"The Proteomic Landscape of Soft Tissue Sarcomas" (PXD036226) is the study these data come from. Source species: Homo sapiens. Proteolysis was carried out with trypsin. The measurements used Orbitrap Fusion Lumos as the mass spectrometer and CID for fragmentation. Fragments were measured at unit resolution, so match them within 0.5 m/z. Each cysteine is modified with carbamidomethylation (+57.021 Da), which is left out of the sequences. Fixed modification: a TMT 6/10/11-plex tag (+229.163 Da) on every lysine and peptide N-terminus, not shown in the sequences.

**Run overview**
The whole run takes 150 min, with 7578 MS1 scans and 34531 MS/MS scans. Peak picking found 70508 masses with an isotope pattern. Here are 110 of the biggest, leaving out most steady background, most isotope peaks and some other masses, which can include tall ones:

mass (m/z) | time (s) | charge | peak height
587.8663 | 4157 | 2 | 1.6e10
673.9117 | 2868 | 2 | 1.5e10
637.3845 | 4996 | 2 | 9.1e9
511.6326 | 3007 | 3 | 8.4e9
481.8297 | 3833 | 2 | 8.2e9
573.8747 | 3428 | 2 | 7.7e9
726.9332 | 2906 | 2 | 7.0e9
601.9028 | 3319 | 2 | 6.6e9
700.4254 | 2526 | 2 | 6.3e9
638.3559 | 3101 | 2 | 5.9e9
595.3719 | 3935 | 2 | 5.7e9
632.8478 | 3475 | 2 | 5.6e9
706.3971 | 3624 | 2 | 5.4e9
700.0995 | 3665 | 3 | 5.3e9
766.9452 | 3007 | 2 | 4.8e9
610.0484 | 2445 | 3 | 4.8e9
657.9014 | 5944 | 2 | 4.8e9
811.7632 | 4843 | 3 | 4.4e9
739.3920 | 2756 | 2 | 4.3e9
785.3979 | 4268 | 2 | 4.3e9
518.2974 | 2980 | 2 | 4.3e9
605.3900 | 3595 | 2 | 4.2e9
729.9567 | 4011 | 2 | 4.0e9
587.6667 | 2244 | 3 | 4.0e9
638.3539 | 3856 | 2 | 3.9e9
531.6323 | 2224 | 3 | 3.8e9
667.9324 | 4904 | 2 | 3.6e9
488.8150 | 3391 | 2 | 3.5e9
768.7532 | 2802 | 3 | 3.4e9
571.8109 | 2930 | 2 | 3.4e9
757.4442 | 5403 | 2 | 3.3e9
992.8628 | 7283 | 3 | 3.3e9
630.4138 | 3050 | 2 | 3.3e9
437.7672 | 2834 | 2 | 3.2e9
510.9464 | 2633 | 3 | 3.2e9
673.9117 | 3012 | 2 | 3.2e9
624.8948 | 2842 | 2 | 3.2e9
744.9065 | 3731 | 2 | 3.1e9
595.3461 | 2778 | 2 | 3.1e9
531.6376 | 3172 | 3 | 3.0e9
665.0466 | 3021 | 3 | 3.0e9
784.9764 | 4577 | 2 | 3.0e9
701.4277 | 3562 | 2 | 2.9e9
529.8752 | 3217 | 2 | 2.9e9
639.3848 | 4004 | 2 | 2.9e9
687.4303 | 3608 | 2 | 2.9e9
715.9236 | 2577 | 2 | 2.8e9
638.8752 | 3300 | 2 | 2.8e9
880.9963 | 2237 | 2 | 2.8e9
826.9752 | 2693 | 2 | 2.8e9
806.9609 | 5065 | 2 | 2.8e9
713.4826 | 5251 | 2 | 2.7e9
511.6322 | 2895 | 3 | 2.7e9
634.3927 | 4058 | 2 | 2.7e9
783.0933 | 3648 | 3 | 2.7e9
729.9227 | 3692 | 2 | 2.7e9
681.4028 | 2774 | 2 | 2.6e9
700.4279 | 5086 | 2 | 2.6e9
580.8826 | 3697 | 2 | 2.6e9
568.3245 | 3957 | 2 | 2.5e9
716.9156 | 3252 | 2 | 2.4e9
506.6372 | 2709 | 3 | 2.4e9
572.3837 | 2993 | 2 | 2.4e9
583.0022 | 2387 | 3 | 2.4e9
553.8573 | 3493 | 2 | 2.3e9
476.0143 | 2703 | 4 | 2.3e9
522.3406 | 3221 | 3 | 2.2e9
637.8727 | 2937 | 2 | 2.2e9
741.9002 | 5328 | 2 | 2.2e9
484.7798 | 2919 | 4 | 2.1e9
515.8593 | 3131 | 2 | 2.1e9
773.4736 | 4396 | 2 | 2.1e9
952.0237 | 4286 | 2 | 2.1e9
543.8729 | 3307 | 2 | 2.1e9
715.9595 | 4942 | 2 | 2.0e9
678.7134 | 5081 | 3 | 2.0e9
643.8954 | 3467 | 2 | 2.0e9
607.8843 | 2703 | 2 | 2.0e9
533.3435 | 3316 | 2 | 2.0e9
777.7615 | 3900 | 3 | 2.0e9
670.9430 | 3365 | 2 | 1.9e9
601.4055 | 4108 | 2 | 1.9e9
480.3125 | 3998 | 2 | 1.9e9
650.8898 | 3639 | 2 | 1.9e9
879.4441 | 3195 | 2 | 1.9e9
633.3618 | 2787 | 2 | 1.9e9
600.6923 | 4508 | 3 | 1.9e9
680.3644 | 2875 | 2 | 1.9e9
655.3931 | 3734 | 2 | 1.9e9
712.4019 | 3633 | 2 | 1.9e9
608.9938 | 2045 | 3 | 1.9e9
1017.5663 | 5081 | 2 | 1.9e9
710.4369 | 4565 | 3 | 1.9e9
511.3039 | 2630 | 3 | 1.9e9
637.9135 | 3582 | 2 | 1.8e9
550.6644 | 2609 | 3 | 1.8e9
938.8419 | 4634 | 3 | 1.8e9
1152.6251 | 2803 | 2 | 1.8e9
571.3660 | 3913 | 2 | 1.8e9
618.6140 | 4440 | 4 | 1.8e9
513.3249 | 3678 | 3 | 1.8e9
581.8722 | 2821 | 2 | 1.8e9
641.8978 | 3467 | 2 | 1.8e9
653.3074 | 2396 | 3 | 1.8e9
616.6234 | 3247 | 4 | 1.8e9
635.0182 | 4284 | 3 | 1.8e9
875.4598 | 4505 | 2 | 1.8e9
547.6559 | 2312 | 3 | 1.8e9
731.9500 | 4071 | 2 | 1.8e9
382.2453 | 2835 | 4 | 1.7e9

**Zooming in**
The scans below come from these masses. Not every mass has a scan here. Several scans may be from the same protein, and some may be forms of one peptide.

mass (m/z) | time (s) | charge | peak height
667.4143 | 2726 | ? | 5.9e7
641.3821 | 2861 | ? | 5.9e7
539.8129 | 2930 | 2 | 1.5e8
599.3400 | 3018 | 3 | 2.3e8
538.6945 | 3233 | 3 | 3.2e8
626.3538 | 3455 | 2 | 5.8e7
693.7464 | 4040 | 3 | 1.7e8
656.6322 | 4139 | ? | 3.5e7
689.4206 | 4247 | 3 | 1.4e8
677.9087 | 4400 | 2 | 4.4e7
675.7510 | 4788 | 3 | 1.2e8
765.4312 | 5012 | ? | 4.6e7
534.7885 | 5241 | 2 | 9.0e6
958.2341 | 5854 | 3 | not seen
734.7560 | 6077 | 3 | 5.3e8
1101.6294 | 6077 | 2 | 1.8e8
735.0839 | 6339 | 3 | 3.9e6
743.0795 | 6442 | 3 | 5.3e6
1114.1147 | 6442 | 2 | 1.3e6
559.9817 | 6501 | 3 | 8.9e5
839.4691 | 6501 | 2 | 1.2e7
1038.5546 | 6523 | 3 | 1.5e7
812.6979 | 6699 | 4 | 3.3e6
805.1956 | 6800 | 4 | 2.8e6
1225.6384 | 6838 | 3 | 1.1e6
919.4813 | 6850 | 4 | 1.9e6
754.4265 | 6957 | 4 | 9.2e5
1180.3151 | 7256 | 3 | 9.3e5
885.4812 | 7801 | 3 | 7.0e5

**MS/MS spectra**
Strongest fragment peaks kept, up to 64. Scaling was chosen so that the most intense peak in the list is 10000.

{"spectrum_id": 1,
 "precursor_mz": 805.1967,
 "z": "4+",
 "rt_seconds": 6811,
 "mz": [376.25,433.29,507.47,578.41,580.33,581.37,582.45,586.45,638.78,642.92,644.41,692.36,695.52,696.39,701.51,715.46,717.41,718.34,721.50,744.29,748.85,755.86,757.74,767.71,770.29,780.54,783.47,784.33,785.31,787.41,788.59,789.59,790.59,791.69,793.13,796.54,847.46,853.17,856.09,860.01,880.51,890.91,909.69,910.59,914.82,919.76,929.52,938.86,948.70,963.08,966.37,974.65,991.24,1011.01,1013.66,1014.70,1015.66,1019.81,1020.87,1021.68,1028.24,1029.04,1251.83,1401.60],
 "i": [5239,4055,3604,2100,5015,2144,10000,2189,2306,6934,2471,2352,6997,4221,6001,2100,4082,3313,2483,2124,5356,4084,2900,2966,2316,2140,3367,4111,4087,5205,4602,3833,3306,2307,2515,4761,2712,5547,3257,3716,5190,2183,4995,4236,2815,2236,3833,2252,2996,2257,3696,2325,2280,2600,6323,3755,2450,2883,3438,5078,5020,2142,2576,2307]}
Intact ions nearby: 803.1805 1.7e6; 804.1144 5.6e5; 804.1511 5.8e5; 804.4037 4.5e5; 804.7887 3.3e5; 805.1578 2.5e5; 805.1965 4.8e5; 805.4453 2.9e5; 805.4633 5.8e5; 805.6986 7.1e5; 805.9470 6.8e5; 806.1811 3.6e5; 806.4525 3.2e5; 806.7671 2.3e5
Peak identities: 376.25 = y_1+; 433.29 = y_2+; 580.33 = y_3+; 717.41 = y_4+; 974.65 = y_6+; 644.41 = y_9++; 757.74 = y_11++; 914.82 = y_13++; 1028.24 = y_15++; 919.76 = b_5+; 582.45 = b_7++; 638.78 = b_8++; 695.52 = b_9++; 853.17 = b_11++; 909.69 = b_12++; 966.37 = b_13++; 929.52 = b_20+++; 581.37 = y_3+ isotope
Peptide matches:
- SMGGKEDLIWELLNQAQEHFGK	near certain, 99%
From: Serotransferrin (TF, P02787)

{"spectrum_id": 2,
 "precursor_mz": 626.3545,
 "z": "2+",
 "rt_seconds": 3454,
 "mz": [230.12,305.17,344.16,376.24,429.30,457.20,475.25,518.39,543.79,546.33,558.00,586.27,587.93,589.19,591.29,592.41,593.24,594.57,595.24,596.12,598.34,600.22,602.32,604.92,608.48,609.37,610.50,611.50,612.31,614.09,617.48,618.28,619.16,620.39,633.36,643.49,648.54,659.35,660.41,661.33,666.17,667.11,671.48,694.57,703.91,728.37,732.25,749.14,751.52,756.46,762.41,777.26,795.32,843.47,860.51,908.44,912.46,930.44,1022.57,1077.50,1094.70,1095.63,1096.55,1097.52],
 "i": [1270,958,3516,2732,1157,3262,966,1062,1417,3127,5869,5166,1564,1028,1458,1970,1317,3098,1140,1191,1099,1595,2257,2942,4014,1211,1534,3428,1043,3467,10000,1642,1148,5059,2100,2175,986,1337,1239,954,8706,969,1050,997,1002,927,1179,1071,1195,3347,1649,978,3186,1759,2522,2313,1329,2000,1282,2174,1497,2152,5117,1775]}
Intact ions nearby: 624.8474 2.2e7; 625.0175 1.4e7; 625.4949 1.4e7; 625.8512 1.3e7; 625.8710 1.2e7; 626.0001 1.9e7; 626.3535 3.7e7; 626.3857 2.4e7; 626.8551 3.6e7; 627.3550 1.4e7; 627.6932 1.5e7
Peak identities: 666.17 = y_6+; 795.32 = y_7+; 908.44 = y_8+; 344.16 = b_1+; 457.20 = b_2+; 586.27 = b_3+; 756.46 = b_5+; 843.47 = b_6+; 930.44 = b_7+; 1077.50 = b_8+; 591.29 = y_5-H2O+; 912.46 = b_7-H2O+; 429.30 = a_2+; 728.37 = a_5+; 305.17 = y_5++ or y_2-NH3+; 617.48 = p-H2O++; 667.11 = y_6+ isotope
Peptide matches:
- NLQ[Deamidated]GISSFR	near certain, 99%
From: Collagen alpha-2(VI) chain (COL6A2, P12110)

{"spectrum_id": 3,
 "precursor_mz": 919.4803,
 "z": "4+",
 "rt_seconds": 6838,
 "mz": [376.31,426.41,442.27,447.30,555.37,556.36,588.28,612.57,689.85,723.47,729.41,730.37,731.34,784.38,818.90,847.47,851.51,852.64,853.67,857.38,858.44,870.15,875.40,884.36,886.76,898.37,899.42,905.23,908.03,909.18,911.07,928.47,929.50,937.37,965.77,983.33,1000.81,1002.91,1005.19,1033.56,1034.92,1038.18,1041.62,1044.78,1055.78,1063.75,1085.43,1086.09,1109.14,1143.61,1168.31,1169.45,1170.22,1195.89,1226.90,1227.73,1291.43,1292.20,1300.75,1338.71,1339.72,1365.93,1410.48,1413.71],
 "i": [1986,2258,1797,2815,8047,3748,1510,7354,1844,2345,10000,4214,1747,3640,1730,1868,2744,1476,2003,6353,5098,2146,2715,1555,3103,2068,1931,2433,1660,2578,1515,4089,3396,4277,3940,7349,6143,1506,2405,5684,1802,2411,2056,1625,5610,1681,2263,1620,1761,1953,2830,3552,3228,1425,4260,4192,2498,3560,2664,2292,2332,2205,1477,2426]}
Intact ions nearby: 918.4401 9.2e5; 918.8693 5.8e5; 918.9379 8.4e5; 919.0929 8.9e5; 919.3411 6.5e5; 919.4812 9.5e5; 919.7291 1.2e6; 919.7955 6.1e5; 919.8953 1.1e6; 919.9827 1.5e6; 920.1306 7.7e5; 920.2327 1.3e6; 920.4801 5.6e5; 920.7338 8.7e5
Peak identities: 729.41 = y_6+; 857.38 = y_7+; 928.47 = y_8+; 1041.62 = y_9+; 1055.78 = y_18++; 1169.45 = y_20++; 1226.90 = y_21++; 1291.43 = y_22++; 442.27 = b_2+; 555.37 = b_3+; 723.47 = b_5+; 851.51 = b_6+; 426.41 = b_6++; 1338.71 = b_10+; 556.36 = b_3+ isotope; 730.37 = y_6+ isotope; 852.64 = b_6+ isotope; 1339.72 = b_10+ isotope
Peptide matches:
- VLLPAQDQEDPEEFYVLSETTLAQPQSLER	very likely, 90%
From: UBX domain-containing protein 6 (UBXN6, Q9BZV1)

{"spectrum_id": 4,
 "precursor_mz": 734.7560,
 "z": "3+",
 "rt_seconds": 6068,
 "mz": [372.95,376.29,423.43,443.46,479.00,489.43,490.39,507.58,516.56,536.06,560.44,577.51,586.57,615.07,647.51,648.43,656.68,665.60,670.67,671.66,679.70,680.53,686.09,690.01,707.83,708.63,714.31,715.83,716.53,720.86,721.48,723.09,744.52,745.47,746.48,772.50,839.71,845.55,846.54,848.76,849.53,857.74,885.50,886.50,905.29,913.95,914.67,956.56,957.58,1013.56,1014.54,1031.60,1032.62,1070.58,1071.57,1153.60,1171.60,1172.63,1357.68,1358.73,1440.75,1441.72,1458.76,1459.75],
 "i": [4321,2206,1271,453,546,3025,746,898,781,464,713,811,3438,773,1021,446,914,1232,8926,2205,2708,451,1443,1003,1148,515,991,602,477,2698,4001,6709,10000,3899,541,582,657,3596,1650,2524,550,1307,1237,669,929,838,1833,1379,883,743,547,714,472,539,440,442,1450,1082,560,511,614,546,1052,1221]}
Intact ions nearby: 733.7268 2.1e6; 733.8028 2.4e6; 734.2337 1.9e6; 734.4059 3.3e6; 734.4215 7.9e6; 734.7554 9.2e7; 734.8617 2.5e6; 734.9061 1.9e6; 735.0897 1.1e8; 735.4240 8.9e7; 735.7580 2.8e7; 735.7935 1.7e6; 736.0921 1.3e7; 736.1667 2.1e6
Peak identities: 376.29 = y_1+; 489.43 = y_2+; 560.44 = y_3+; 647.51 = y_4+; 744.52 = y_5+; 372.95 = y_5++; 845.55 = y_6+; 423.43 = y_6++; 1031.60 = y_7+; 516.56 = y_7++; 715.83 = y_12++; 772.50 = b_4+; 885.50 = b_5+; 956.56 = b_6+; 1013.56 = b_7+; 1070.58 = b_8+; 536.06 = b_8++; 1171.60 = b_9+; 586.57 = b_9++; 1357.68 = b_10+; 679.70 = b_10++; 1458.76 = b_11+; 857.74 = b_14++; 913.95 = b_15++; 1153.60 = b_9-H2O+; 577.51 = b_9-H2O++; 670.67 = b_10-H2O++; 1440.75 = b_11-H2O+; 720.86 = b_11-H2O++; 905.29 = b_15-H2O++; 490.39 = y_2+ isotope; 648.43 = y_4+ isotope; 745.47 = y_5+ isotope; 846.54 = y_6+ isotope; 886.50 = b_5+ isotope; 957.58 = b_6+ isotope; 1014.54 = b_7+ isotope; 1032.62 = y_7+ isotope; 1071.57 = b_8+ isotope; 1172.63 = b_9+ isotope; 1358.73 = b_10+ isotope
Peptide matches:
- NLEWIAGGTWTPSALK	near certain, 99%
From: Collagen alpha-2(VI) chain (COL6A2, P12110)

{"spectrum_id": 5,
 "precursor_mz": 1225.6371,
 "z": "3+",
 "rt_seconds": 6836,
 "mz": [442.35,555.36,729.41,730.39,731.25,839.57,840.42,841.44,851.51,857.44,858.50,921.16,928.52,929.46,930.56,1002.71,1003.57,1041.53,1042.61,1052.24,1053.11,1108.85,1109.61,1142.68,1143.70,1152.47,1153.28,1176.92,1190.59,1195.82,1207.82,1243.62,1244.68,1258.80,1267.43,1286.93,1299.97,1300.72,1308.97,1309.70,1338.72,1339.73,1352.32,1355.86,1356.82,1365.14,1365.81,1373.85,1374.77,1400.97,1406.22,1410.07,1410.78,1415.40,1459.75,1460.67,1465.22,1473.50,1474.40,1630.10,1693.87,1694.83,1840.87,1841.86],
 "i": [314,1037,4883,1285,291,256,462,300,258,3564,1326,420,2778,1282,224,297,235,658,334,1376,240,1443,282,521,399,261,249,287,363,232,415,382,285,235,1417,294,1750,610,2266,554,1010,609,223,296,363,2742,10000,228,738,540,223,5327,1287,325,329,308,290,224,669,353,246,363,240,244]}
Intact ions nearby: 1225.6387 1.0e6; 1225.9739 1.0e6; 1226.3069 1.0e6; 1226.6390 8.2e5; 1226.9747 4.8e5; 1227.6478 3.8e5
Same neutral mass as scan 3, at another charge and at about the same time. Shared peaks include scan 3's b_2+, b_3+, b_6+, b_10+, y_6+, y_7+, y_8+ and y_9+.
Peak identities: 729.41 = y_6+; 857.44 = y_7+; 928.52 = y_8+; 1041.53 = y_9+; 1142.68 = y_10+; 1243.62 = y_11+; 1459.75 = y_13+; 442.35 = b_2+; 555.36 = b_3+; 851.51 = b_6+; 1338.72 = b_10+; 1693.87 = b_13+; 1840.87 = b_14+; 1002.71 = b_15++; 1052.24 = b_16++; 1108.85 = b_17++; 1267.43 = b_20++; 1410.07 = b_23++; 840.42 = y_7-NH3+; 1308.97 = b_21-H2O++; 1365.14 = b_22-H2O++; 730.39 = y_6+ isotope; 841.44 = y_7-NH3+ isotope; 858.50 = y_7+ isotope; 929.46 = y_8+ isotope; 1042.61 = y_9+ isotope; 1143.70 = y_10+ isotope; 1244.68 = y_11+ isotope; 1339.73 = b_10+ isotope; 1460.67 = y_13+ isotope; 1841.86 = b_14+ isotope
Peptide matches:
- VLLPAQDQEDPEEFYVLSETTLAQPQSLER	very likely, 90%
From: UBX domain-containing protein 6 (UBXN6, Q9BZV1)

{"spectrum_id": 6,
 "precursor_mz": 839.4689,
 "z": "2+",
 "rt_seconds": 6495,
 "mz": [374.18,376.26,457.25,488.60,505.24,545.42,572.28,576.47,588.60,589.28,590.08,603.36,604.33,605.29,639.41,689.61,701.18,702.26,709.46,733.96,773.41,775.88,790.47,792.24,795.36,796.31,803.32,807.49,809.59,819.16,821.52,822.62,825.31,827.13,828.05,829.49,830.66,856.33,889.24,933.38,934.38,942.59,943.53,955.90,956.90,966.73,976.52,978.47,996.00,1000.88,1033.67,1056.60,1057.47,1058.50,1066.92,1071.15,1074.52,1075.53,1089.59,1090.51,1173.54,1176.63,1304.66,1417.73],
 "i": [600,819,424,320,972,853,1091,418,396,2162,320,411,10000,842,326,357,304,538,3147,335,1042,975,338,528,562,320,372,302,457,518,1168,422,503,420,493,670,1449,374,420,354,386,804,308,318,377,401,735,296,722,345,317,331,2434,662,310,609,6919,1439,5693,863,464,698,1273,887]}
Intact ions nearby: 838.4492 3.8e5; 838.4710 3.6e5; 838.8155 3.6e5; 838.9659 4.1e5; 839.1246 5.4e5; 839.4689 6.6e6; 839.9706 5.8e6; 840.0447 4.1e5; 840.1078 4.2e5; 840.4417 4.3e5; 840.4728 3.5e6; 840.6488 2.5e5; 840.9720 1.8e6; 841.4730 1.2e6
Peak identities: 374.18 = y_3+; 589.28 = y_5+; 702.26 = y_6+; 1074.52 = y_9+; 1173.54 = y_10+; 505.24 = b_2+; 604.33 = b_3+; 829.49 = b_5+; 976.52 = b_6+; 1089.59 = b_7+; 1176.63 = b_8+; 1304.66 = b_9+; 1417.73 = b_10+; 572.28 = y_5-NH3+; 1056.60 = y_9-H2O+; 1057.47 = y_9-NH3+; 576.47 = a_3+; 830.66 = p-H2O++; 605.29 = b_3+ isotope; 1058.50 = y_9-NH3+ isotope; 1075.53 = y_9+ isotope; 1090.51 = b_7+ isotope
Peptide matches:
- QFVPQFISQLQN	near certain, 99%
From: Collagen alpha-2(VI) chain (COL6A2, P12110)

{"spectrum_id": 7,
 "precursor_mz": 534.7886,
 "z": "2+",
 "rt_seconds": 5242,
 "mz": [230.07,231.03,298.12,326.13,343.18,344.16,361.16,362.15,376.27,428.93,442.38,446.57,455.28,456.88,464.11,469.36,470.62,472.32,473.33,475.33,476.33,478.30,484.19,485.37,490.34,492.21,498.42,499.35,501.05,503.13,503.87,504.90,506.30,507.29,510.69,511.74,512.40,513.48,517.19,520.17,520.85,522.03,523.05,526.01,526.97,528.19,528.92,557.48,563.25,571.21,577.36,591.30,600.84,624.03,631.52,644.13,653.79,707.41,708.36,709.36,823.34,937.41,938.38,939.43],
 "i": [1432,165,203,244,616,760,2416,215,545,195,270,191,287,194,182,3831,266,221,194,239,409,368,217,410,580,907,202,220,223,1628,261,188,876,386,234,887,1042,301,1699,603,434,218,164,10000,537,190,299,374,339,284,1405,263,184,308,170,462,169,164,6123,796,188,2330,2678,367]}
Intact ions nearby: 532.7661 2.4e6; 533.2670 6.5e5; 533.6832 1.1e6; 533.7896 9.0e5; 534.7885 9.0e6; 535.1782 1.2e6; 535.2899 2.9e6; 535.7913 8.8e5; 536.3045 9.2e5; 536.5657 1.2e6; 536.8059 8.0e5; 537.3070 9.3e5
Peak identities: 361.16 = y_3+; 492.21 = y_4+; 563.25 = y_5+; 506.30 = b_2+; 577.36 = b_3+; 708.36 = b_4+; 937.41 = b_6+; 230.07 = y_2-NH3+; 344.16 = y_3-NH3+; 478.30 = a_2+; 526.01 = p-H2O++; 362.15 = y_3+ isotope; 507.29 = b_2+ isotope
Peptide matches:
- LYAMNN[Deamidated]I	very likely, 85%
- LYAMN[Deamidated]NI	long shot, 15%
The fragments leave the site open.
From: Ubiquitin-conjugating enzyme E2 N (UBE2N, P61088)

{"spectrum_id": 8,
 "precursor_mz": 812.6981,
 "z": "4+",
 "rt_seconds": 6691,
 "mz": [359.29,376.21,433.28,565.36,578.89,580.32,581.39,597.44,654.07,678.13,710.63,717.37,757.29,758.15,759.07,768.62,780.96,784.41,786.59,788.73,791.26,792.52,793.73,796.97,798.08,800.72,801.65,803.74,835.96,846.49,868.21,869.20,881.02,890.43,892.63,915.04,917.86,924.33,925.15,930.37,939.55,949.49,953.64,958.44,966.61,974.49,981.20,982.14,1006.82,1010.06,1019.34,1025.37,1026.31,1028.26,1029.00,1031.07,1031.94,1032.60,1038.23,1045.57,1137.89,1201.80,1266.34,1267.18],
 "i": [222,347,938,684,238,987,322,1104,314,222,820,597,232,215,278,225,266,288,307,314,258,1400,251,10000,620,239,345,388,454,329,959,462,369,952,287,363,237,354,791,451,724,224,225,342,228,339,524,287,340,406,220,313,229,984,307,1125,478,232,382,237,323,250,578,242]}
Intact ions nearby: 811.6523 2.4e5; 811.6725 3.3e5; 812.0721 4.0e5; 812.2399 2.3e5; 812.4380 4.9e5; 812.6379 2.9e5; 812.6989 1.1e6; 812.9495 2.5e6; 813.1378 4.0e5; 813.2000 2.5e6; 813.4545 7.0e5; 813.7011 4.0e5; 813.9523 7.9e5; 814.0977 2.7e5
Peak identities: 376.21 = y_1+; 433.28 = y_2+; 580.32 = y_3+; 717.37 = y_4+; 846.49 = y_5+; 974.49 = y_6+; 1045.57 = y_7+; 915.04 = y_13++; 1028.26 = y_15++; 597.44 = b_7++; 710.63 = b_9++; 868.21 = b_11++; 981.20 = b_13++; 1038.23 = b_14++; 1201.80 = b_17++; 890.43 = b_19+++; 581.39 = y_3+ isotope
Peptide matches:
- SM[Oxidation]GGKE[Methyl]DLIWELLNQAQEHFGK	toss-up, 45%
- SM[Oxidation]GGKED[Methyl]LIWELLNQAQEHFGK	toss-up, 40%
The fragments leave the site open.
From: Serotransferrin (TF, P02787)

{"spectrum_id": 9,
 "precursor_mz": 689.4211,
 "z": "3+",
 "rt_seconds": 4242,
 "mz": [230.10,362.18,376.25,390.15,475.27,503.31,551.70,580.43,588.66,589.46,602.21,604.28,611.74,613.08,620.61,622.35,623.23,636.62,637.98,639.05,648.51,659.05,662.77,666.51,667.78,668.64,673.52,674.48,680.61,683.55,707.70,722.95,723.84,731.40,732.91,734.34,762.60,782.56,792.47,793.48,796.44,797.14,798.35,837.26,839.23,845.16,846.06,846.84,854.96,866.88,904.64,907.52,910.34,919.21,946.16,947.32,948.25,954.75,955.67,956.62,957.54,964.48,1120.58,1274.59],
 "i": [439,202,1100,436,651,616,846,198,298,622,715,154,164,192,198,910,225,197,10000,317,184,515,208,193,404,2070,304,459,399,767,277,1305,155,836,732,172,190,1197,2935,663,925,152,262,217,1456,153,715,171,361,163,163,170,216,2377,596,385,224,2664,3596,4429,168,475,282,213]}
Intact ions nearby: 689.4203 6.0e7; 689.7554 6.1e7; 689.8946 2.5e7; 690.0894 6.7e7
Peak identities: 376.25 = y_1+; 622.35 = y_3+; 792.47 = y_5+; 907.52 = y_6+; 964.48 = y_7+; 732.91 = y_9++; 782.56 = y_10++; 839.23 = y_11++; 390.15 = b_1+; 503.31 = b_2+; 602.21 = b_3+; 551.70 = b_5++; 1274.59 = b_7+; 637.98 = b_7++; 722.95 = b_9++; 796.44 = b_10++; 846.06 = b_11++; 362.18 = a_1+; 623.23 = y_3+ isotope; 793.48 = y_5+ isotope
Peptide matches:
- CLVE[Methyl]KGDVAFVK	very likely, 85%
From: Serotransferrin (TF, P02787)

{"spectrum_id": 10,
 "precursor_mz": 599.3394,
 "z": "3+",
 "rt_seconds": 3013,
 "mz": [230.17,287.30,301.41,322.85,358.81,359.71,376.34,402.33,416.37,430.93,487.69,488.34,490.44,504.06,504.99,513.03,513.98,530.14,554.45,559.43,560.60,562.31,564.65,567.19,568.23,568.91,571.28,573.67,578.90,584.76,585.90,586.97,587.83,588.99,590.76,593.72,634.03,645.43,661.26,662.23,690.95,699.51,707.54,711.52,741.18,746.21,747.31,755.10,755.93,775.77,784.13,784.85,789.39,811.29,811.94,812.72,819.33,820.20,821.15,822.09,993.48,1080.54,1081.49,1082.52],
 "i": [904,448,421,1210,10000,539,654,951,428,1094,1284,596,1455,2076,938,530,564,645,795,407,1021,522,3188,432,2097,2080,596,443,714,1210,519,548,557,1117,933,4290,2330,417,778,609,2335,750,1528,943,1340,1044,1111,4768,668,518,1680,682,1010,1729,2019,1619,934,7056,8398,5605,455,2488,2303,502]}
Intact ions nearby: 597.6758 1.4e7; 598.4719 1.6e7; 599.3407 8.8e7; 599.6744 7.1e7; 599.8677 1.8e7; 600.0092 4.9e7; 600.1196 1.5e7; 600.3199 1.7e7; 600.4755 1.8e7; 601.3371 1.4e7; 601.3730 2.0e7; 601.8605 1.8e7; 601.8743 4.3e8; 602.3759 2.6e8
Peak identities: none made
Peptide matches: no confident match

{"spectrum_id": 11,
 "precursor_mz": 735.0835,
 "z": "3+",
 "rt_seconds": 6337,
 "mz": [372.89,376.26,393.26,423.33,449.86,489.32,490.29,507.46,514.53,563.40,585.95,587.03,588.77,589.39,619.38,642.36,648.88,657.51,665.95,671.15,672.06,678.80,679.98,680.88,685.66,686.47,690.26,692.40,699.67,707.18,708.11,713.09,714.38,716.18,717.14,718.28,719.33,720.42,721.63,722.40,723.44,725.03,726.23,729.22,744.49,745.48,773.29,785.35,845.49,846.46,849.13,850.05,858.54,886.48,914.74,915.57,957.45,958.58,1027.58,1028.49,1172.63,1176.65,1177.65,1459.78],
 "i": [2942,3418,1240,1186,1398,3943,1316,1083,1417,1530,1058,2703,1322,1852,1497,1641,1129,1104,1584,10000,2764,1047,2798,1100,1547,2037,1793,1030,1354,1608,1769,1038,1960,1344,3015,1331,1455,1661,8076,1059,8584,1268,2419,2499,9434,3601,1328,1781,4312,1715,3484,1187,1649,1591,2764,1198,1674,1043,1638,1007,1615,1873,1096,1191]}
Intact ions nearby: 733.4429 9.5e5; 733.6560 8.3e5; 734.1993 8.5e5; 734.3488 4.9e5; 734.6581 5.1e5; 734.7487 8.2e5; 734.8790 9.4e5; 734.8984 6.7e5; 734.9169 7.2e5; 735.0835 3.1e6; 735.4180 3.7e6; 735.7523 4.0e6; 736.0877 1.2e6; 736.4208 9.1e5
Compared with scan 4, this peptide measures about 0.98 Da heavier. Recurring here: that scan's b_10++, y_1+, y_2+, y_5+, y_5++, y_6+, y_6++ and y_12++.
Peak identities: 376.26 = y_1+; 489.32 = y_2+; 744.49 = y_5+; 372.89 = y_5++; 845.49 = y_6+; 423.33 = y_6++; 716.18 = y_12++; 773.29 = b_4+; 886.48 = b_5+; 957.45 = b_6+; 1172.63 = b_9+; 679.98 = b_10++; 1459.78 = b_11+; 914.74 = b_15++; 671.15 = b_10-H2O++; 721.63 = b_11-H2O++; 849.13 = b_14-H2O++; 587.03 = b_9++ or y_9-NH3++; 729.22 = p-H2O+++; 490.29 = y_2+ isotope; 745.48 = y_5+ isotope; 846.46 = y_6+ isotope; 958.58 = b_6+ isotope
Peptide matches:
- N[Deamidated]LEWIAGGTWTPSALK	very likely, 90%
From: Collagen alpha-2(VI) chain (COL6A2, P12110)

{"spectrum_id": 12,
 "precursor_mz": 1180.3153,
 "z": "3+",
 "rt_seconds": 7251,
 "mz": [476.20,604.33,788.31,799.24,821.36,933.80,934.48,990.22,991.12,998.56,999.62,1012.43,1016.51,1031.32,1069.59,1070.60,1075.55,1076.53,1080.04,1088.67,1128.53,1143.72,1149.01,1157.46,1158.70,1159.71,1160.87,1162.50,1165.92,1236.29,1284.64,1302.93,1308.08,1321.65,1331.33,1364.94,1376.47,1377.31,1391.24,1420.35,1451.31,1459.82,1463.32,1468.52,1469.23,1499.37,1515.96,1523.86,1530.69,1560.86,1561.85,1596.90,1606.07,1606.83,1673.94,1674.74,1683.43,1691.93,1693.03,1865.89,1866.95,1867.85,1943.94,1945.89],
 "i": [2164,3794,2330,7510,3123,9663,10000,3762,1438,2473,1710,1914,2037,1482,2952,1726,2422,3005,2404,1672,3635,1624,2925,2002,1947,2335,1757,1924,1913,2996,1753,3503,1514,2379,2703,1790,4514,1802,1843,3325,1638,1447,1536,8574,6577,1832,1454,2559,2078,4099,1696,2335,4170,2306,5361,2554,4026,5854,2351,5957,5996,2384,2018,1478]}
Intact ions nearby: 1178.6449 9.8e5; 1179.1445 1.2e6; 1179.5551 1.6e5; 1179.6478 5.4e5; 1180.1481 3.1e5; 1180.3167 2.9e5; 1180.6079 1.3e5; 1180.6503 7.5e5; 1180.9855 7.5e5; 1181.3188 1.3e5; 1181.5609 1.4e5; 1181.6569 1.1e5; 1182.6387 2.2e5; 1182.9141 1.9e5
Peak identities: 1075.55 = y_7+; 1302.93 = y_9+; 1596.90 = y_11+; 799.24 = y_11++; 1865.89 = y_14+; 933.80 = y_14++; 990.22 = y_15++; 1128.53 = y_17++; 1376.47 = y_22++; 1468.52 = y_24++; 1606.07 = y_26++; 476.20 = b_2+; 604.33 = b_3+; 788.31 = b_5+; 998.56 = b_7+; 1069.59 = b_8+; 1284.64 = b_10+; 1560.86 = b_12+; 1673.94 = b_13+; 999.62 = b_7+ isotope; 1070.60 = b_8+ isotope; 1561.85 = b_12+ isotope; 1674.74 = b_13+ isotope; 1866.95 = y_14+ isotope
Peptide matches:
- VFQPSPLASQFELPGDFFNLTAEEIKR	very likely, 90%
From: UBX domain-containing protein 6 (UBXN6, Q9BZV1)

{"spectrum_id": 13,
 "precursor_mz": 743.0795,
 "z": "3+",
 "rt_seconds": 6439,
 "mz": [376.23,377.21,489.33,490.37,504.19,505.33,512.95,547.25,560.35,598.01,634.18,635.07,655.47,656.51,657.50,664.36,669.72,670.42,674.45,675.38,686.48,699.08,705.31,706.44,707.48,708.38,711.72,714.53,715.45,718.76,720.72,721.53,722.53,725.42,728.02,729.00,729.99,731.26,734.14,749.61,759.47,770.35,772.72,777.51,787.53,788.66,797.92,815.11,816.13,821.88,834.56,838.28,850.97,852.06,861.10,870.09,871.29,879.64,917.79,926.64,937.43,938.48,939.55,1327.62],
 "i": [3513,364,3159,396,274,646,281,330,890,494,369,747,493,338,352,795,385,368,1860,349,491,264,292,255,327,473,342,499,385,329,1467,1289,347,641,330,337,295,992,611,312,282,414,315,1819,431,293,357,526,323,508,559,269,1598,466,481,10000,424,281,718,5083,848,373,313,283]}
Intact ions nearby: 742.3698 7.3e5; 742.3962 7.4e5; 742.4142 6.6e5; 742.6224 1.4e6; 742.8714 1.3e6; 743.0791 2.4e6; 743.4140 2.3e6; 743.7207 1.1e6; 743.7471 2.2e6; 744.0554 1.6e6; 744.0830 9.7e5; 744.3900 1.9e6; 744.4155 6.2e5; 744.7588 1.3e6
Peak identities: 376.23 = y_1+; 489.33 = y_2+; 560.35 = y_3+; 674.45 = y_4+; 787.53 = y_5+; 705.31 = b_4+; 937.43 = b_6+; 1327.62 = b_10+; 664.36 = b_10++; 720.72 = b_11++; 777.51 = b_12++; 870.09 = b_14++; 926.64 = b_15++; 377.21 = y_1+ isotope; 490.37 = y_2+ isotope; 675.38 = y_4+ isotope; 938.48 = b_6+ isotope
Peptide matches:
- VDFNTMSSTDLLNALK	near certain, 99%
From: UDP-glucuronosyltransferase 2B10 (UGT2B10, P36537) (or a close relative)

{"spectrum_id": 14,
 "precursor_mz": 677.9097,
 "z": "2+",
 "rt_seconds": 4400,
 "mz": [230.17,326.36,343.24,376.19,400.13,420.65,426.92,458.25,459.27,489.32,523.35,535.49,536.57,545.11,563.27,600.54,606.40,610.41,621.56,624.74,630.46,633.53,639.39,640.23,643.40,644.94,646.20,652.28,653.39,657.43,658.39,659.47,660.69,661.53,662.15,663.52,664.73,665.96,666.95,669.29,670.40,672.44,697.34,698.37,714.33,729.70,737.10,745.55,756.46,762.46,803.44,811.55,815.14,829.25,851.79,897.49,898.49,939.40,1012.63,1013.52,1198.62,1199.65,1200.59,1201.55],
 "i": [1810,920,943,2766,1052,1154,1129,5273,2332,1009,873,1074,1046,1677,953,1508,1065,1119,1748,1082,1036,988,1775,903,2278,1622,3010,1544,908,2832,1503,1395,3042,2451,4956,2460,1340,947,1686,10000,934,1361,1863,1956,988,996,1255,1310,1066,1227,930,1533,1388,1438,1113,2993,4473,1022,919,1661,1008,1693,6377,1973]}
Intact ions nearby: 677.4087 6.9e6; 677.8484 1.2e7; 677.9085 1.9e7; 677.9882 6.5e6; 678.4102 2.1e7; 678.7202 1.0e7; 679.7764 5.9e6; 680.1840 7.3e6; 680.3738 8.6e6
Peak identities: 376.19 = y_1+; 523.35 = y_2+; 610.41 = y_3+; 697.34 = y_4+; 897.49 = y_6+; 1012.63 = y_7+; 343.24 = b_1+; 458.25 = b_2+; 545.11 = b_3+; 669.29 = p-H2O++
Peptide matches:
- IDSLSSFK	near certain, 99%
From: Collagen alpha-2(VI) chain (COL6A2, P12110)

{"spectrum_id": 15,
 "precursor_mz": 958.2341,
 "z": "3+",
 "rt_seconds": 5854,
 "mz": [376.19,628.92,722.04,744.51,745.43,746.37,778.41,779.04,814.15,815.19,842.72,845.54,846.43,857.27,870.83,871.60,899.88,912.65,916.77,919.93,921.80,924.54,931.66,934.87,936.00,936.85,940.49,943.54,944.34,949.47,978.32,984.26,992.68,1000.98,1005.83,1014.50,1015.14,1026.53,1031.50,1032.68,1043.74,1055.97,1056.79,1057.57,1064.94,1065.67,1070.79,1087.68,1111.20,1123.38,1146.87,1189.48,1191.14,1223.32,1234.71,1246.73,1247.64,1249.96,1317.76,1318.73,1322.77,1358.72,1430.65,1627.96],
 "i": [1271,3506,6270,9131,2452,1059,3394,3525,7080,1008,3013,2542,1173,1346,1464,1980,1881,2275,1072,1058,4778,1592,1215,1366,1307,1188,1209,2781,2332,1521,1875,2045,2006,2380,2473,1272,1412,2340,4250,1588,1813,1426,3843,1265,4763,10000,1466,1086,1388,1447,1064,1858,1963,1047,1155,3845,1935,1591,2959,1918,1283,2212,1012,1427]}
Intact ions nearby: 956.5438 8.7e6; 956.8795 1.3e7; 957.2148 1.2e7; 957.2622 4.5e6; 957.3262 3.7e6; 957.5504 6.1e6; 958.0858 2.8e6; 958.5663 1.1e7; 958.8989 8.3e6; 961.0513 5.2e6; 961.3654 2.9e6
Against scan 4, the neutral mass is about 670.43 Da heavier. The peaks in common include that scan's y_1+, y_5+, y_6+ and y_7+. Moved by the same mass, divided by the ion's charge: that scan's b_9++ to 921.80 (b_13++ here), b_10++ to 1014.50 (b_14++ here), y_4+ to 1317.76 (y_11+ here).
Peak identities: 376.19 = y_1+; 744.51 = y_5+; 845.54 = y_6+; 1031.50 = y_7+; 1246.73 = y_10+; 1317.76 = y_11+; 628.92 = b_7++; 722.04 = b_8++; 778.41 = b_9++; 814.15 = b_10++; 842.72 = b_11++; 921.80 = b_13++; 1014.50 = b_14++; 1064.94 = b_15++; 912.65 = b_13-H2O++; 1005.83 = b_14-H2O++; 745.43 = y_5+ isotope; 846.43 = y_6+ isotope; 1032.68 = y_7+ isotope; 1247.64 = y_10+ isotope; 1318.73 = y_11+ isotope
Peptide matches:
- EAVKNLE[Methyl]WIAGGTWTPSALK	likely, 75%
- E[Methyl]AVKNLEWIAGGTWTPSALK	long shot, 15%
The fragments leave the site open.
From: Collagen alpha-2(VI) chain (COL6A2, P12110)

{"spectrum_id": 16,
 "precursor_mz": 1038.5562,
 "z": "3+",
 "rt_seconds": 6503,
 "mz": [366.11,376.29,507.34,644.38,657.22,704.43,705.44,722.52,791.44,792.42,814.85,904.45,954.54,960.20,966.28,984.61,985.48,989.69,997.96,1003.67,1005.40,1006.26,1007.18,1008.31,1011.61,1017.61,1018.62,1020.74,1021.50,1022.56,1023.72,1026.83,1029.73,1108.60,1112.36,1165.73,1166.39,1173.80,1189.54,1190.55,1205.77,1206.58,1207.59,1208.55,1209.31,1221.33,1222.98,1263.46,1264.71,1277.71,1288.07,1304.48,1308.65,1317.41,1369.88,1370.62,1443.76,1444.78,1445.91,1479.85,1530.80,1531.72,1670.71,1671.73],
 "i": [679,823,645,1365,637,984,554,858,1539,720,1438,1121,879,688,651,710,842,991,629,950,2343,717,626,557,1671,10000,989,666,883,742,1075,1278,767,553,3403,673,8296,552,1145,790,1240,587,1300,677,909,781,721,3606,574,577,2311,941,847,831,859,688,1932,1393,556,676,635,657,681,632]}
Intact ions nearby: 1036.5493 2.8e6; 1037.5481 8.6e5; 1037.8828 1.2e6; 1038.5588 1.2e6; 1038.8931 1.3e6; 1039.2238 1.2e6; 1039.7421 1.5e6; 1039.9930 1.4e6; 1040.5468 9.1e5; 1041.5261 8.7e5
Peak identities: 376.29 = y_1+; 507.34 = y_2+; 644.38 = y_3+; 791.44 = y_4+; 904.45 = y_5+; 1017.61 = y_6+; 1443.76 = y_10+; 722.52 = y_10++; 1530.80 = y_11+; 1003.67 = y_15++; 1205.77 = y_19++; 1263.46 = y_20++; 704.43 = b_4+; 1021.50 = b_7+; 1108.60 = b_8+; 1207.59 = b_9+; 1308.65 = b_10+; 1670.71 = b_13+; 1304.48 = b_21++; 1369.88 = b_22++; 1189.54 = b_9-H2O+; 705.44 = b_4+ isotope; 1018.62 = y_6+ isotope; 1190.55 = b_9-H2O+ isotope; 1208.55 = b_9+ isotope; 1444.78 = y_10+ isotope; 1531.72 = y_11+ isotope; 1671.73 = b_13+ isotope
Peptide matches:
- FVLDTSESVTM[Oxidation]QSPTDILLFHMK	near certain, 99%
From: Collagen alpha-2(VI) chain (COL6A2, P12110)

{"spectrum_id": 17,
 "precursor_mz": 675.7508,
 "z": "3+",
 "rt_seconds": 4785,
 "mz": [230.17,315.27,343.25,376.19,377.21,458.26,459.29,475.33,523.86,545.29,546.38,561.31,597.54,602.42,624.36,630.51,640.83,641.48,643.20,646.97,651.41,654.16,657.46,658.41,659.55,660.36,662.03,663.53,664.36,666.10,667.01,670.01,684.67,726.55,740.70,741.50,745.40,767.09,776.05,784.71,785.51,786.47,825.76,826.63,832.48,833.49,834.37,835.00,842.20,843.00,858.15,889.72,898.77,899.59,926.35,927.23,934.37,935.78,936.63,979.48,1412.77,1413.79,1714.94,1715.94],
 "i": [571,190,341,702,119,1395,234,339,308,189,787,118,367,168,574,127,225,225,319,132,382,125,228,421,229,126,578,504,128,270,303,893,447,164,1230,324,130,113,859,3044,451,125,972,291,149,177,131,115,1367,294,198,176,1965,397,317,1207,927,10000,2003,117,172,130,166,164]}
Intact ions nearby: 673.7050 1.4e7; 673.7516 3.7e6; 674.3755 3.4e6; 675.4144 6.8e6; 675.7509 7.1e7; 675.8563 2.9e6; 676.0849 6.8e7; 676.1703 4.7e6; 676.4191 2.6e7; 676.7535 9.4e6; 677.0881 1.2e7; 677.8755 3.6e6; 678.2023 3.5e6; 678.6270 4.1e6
Compared with scan 14, this peptide measures about 670.43 Da heavier. Shared peaks include scan 14's b_1+, b_2+, b_3+ and y_1+.
Peak identities: 376.19 = y_1+; 475.33 = y_2+; 546.38 = y_3+; 523.86 = y_5++; 597.54 = y_6++; 640.83 = y_7++; 684.67 = y_8++; 784.71 = y_10++; 842.20 = y_11++; 343.25 = b_1+; 458.26 = b_2+; 545.29 = b_3+; 658.41 = b_4+; 745.40 = b_5+; 832.48 = b_6+; 979.48 = b_7+; 740.70 = b_9++; 776.05 = b_10++; 825.76 = b_11++; 670.01 = p-H2O+++; 377.21 = y_1+ isotope; 459.29 = b_2+ isotope; 659.55 = b_4+ isotope
Peptide matches:
- IDSLSSFKE[Methyl]AVK	very likely, 90%
From: Collagen alpha-2(VI) chain (COL6A2, P12110)

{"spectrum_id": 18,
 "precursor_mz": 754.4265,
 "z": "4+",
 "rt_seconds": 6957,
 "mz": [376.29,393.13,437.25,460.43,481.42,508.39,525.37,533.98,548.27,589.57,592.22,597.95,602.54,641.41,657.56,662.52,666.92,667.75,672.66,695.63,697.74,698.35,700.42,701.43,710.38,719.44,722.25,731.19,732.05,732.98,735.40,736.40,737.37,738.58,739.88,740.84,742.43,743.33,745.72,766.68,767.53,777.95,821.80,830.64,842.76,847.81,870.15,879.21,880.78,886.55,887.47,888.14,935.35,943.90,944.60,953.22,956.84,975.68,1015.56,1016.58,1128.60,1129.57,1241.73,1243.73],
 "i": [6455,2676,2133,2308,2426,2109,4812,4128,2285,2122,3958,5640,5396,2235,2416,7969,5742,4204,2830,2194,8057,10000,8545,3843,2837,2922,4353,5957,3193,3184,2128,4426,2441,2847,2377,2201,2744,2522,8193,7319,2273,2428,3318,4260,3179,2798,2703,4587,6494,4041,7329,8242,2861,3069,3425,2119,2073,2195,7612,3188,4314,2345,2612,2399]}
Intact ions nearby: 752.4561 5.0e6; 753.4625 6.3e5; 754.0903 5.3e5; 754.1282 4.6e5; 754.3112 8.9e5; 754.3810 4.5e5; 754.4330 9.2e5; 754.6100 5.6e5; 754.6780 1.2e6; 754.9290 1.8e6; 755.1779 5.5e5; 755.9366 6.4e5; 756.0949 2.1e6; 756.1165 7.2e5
Peak identities: none made
Peptide matches: unknown

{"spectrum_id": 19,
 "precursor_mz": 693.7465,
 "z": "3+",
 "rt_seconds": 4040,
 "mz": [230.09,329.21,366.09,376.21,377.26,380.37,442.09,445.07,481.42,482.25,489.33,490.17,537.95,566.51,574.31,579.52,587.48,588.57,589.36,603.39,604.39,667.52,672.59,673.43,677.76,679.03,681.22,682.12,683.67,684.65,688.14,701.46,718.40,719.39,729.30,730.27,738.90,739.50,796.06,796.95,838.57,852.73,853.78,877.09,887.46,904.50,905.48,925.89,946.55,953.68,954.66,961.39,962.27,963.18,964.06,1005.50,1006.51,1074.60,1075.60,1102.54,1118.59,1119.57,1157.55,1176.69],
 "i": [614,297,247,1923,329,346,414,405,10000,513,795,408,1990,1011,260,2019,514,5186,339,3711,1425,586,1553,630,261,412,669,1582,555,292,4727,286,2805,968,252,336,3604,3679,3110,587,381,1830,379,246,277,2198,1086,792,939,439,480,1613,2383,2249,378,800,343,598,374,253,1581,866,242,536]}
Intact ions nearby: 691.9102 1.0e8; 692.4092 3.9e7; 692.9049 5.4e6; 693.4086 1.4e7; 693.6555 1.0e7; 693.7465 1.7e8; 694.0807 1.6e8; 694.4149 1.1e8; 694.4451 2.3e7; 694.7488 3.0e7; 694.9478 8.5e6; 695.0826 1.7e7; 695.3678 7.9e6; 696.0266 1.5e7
Peak identities: none made
Peptide matches: no reliable match

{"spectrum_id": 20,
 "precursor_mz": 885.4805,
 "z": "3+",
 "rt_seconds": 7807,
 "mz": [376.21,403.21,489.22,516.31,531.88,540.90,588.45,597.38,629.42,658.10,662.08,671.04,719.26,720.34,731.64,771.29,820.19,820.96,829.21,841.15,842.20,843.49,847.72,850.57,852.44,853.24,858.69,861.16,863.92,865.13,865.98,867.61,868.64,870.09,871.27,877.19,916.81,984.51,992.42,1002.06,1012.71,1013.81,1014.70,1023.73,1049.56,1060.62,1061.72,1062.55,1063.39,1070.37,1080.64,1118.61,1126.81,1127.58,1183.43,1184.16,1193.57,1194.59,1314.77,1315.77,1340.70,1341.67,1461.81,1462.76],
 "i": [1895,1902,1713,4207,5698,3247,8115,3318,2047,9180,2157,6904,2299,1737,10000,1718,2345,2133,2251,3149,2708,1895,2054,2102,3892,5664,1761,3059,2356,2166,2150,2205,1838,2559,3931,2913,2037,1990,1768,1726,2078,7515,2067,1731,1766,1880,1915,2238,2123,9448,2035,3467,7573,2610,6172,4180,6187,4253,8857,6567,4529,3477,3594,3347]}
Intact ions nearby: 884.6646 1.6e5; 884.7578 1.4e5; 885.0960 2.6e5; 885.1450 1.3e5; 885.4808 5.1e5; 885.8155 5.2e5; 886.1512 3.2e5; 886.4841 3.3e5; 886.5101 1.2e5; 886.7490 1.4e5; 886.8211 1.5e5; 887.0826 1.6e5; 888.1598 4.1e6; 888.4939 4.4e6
Peak identities: 403.21 = y_3+; 516.31 = y_4+; 629.42 = y_5+; 1118.61 = y_9+; 1314.77 = y_11+; 658.10 = y_11++; 1461.81 = y_12+; 731.64 = y_12++; 376.21 = b_5++; 1080.64 = b_8+; 1193.57 = b_9+; 1340.70 = b_10+; 671.04 = b_10++; 719.26 = b_11++; 1013.81 = b_16++; 1070.37 = b_17++; 1126.81 = b_18++; 1183.43 = b_19++; 1062.55 = b_8-H2O+; 662.08 = b_10-H2O++; 1194.59 = b_9+ isotope; 1315.77 = y_11+ isotope; 1341.67 = b_10+ isotope; 1462.76 = y_12+ isotope
Peptide matches:
- EFTGSQNSIFPVFDNLLLLDR	very likely, 90%
From: Vacuolar protein sorting-associated protein 33A (VPS33A, Q96AX1)

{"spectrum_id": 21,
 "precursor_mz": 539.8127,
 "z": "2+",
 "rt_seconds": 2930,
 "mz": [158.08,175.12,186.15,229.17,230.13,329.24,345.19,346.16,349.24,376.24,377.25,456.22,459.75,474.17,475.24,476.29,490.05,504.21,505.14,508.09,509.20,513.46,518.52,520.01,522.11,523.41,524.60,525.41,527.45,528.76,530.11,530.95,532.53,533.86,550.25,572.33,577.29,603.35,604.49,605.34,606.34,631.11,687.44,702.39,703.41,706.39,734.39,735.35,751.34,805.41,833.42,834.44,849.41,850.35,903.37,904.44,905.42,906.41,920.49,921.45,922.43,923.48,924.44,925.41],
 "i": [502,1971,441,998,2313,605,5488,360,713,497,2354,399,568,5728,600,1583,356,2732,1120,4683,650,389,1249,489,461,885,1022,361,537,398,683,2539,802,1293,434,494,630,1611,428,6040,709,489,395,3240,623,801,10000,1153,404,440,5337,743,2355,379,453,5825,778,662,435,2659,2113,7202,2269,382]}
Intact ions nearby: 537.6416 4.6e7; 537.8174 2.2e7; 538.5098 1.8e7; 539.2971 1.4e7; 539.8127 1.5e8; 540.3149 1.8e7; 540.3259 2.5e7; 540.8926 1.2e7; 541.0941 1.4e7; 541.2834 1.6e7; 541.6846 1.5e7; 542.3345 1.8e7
Peak identities: 175.12 = y_1+; 345.19 = y_3+; 474.17 = y_4+; 603.35 = y_5+; 702.39 = y_6+; 377.25 = b_1+; 476.29 = b_2+; 605.34 = b_3+; 734.39 = b_4+; 833.42 = b_5+; 904.44 = b_6+; 158.08 = y_1-NH3+; 229.17 = y_2-NH3+; 456.22 = y_4-H2O+; 349.24 = a_1+; 577.29 = a_3+; 706.39 = a_4+; 530.95 = p-H2O++; 475.24 = y_4+ isotope; 604.49 = y_5+ isotope; 606.34 = b_3+ isotope; 703.41 = y_6+ isotope; 735.35 = b_4+ isotope; 834.44 = b_5+ isotope; 905.42 = b_6+ isotope
Peptide matches:
- FVEQ[Deamidated]VAR	near certain, 99%
From: Collagen alpha-2(VI) chain (COL6A2, P12110)

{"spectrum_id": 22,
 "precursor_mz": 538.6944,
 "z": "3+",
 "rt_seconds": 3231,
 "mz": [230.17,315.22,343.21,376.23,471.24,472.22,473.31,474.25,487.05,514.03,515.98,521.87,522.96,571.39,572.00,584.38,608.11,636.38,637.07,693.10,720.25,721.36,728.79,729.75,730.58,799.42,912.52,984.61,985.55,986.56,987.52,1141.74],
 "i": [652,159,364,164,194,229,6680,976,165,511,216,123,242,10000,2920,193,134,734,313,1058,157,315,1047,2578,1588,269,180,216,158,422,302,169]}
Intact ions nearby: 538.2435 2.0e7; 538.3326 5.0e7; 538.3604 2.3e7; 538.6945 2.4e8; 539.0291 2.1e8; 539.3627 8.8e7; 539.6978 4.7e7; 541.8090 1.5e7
Peak identities: none made
Peptide matches: none found

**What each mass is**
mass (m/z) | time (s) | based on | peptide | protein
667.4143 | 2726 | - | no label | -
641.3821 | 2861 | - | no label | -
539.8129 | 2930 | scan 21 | FVEQ[Deamidated]VAR | COL6A2
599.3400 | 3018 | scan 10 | no label | -
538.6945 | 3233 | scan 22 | no label | -
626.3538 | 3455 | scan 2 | NLQ[Deamidated]GISSFR | COL6A2
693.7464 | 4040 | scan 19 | no label | -
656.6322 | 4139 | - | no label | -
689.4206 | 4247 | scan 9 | CLVE[Methyl]KGDVAFVK | TF
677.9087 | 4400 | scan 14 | IDSLSSFK | COL6A2
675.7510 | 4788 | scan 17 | IDSLSSFKE[Methyl]AVK | COL6A2
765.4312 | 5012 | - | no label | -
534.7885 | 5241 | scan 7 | LYAMNN[Deamidated]I (site uncertain) | UBE2N
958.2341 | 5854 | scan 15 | EAVKNLE[Methyl]WIAGGTWTPSALK (site uncertain) | COL6A2
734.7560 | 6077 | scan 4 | NLEWIAGGTWTPSALK | COL6A2
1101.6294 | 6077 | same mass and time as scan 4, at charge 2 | NLEWIAGGTWTPSALK | COL6A2
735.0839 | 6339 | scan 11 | N[Deamidated]LEWIAGGTWTPSALK | COL6A2
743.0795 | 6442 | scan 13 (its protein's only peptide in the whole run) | VDFNTMSSTDLLNALK | UGT2B10 (or a close relative) (rests on one peptide)
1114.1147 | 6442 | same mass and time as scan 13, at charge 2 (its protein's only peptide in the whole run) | VDFNTMSSTDLLNALK | UGT2B10 (or a close relative) (rests on one peptide)
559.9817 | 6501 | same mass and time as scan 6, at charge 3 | QFVPQFISQLQN | COL6A2
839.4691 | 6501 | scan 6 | QFVPQFISQLQN | COL6A2
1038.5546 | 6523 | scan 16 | FVLDTSESVTM[Oxidation]QSPTDILLFHMK | COL6A2
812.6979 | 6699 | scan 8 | SM[Oxidation]GGKE[Methyl]DLIWELLNQAQEHFGK (site uncertain) | TF
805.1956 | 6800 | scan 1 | SMGGKEDLIWELLNQAQEHFGK | TF
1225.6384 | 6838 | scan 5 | VLLPAQDQEDPEEFYVLSETTLAQPQSLER | UBXN6
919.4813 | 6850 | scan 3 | VLLPAQDQEDPEEFYVLSETTLAQPQSLER | UBXN6
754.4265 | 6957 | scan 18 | no label | -
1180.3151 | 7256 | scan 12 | VFQPSPLASQFELPGDFFNLTAEEIKR | UBXN6
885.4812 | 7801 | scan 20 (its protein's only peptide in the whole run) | EFTGSQNSIFPVFDNLLLLDR | VPS33A (rests on one peptide)

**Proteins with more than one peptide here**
- Scans 1, 8 and 9: 2 peptides of Serotransferrin (TF, P02787). These scans cover residues 274-295 and 542-553 of its 698 residues.
- Scans 2, 4, 6, 11, 14, 15, 16, 17 and 21: 8 peptides of Collagen alpha-2(VI) chain (COL6A2, P12110). These scans cover residues 49-83, 121-129, 681-708 and 855-861 of its 1019 residues.
- Scans 3, 5 and 12: 2 peptides of UBX domain-containing protein 6 (UBXN6, Q9BZV1). These scans cover residues 226-255 and 276-302 of its 441 residues.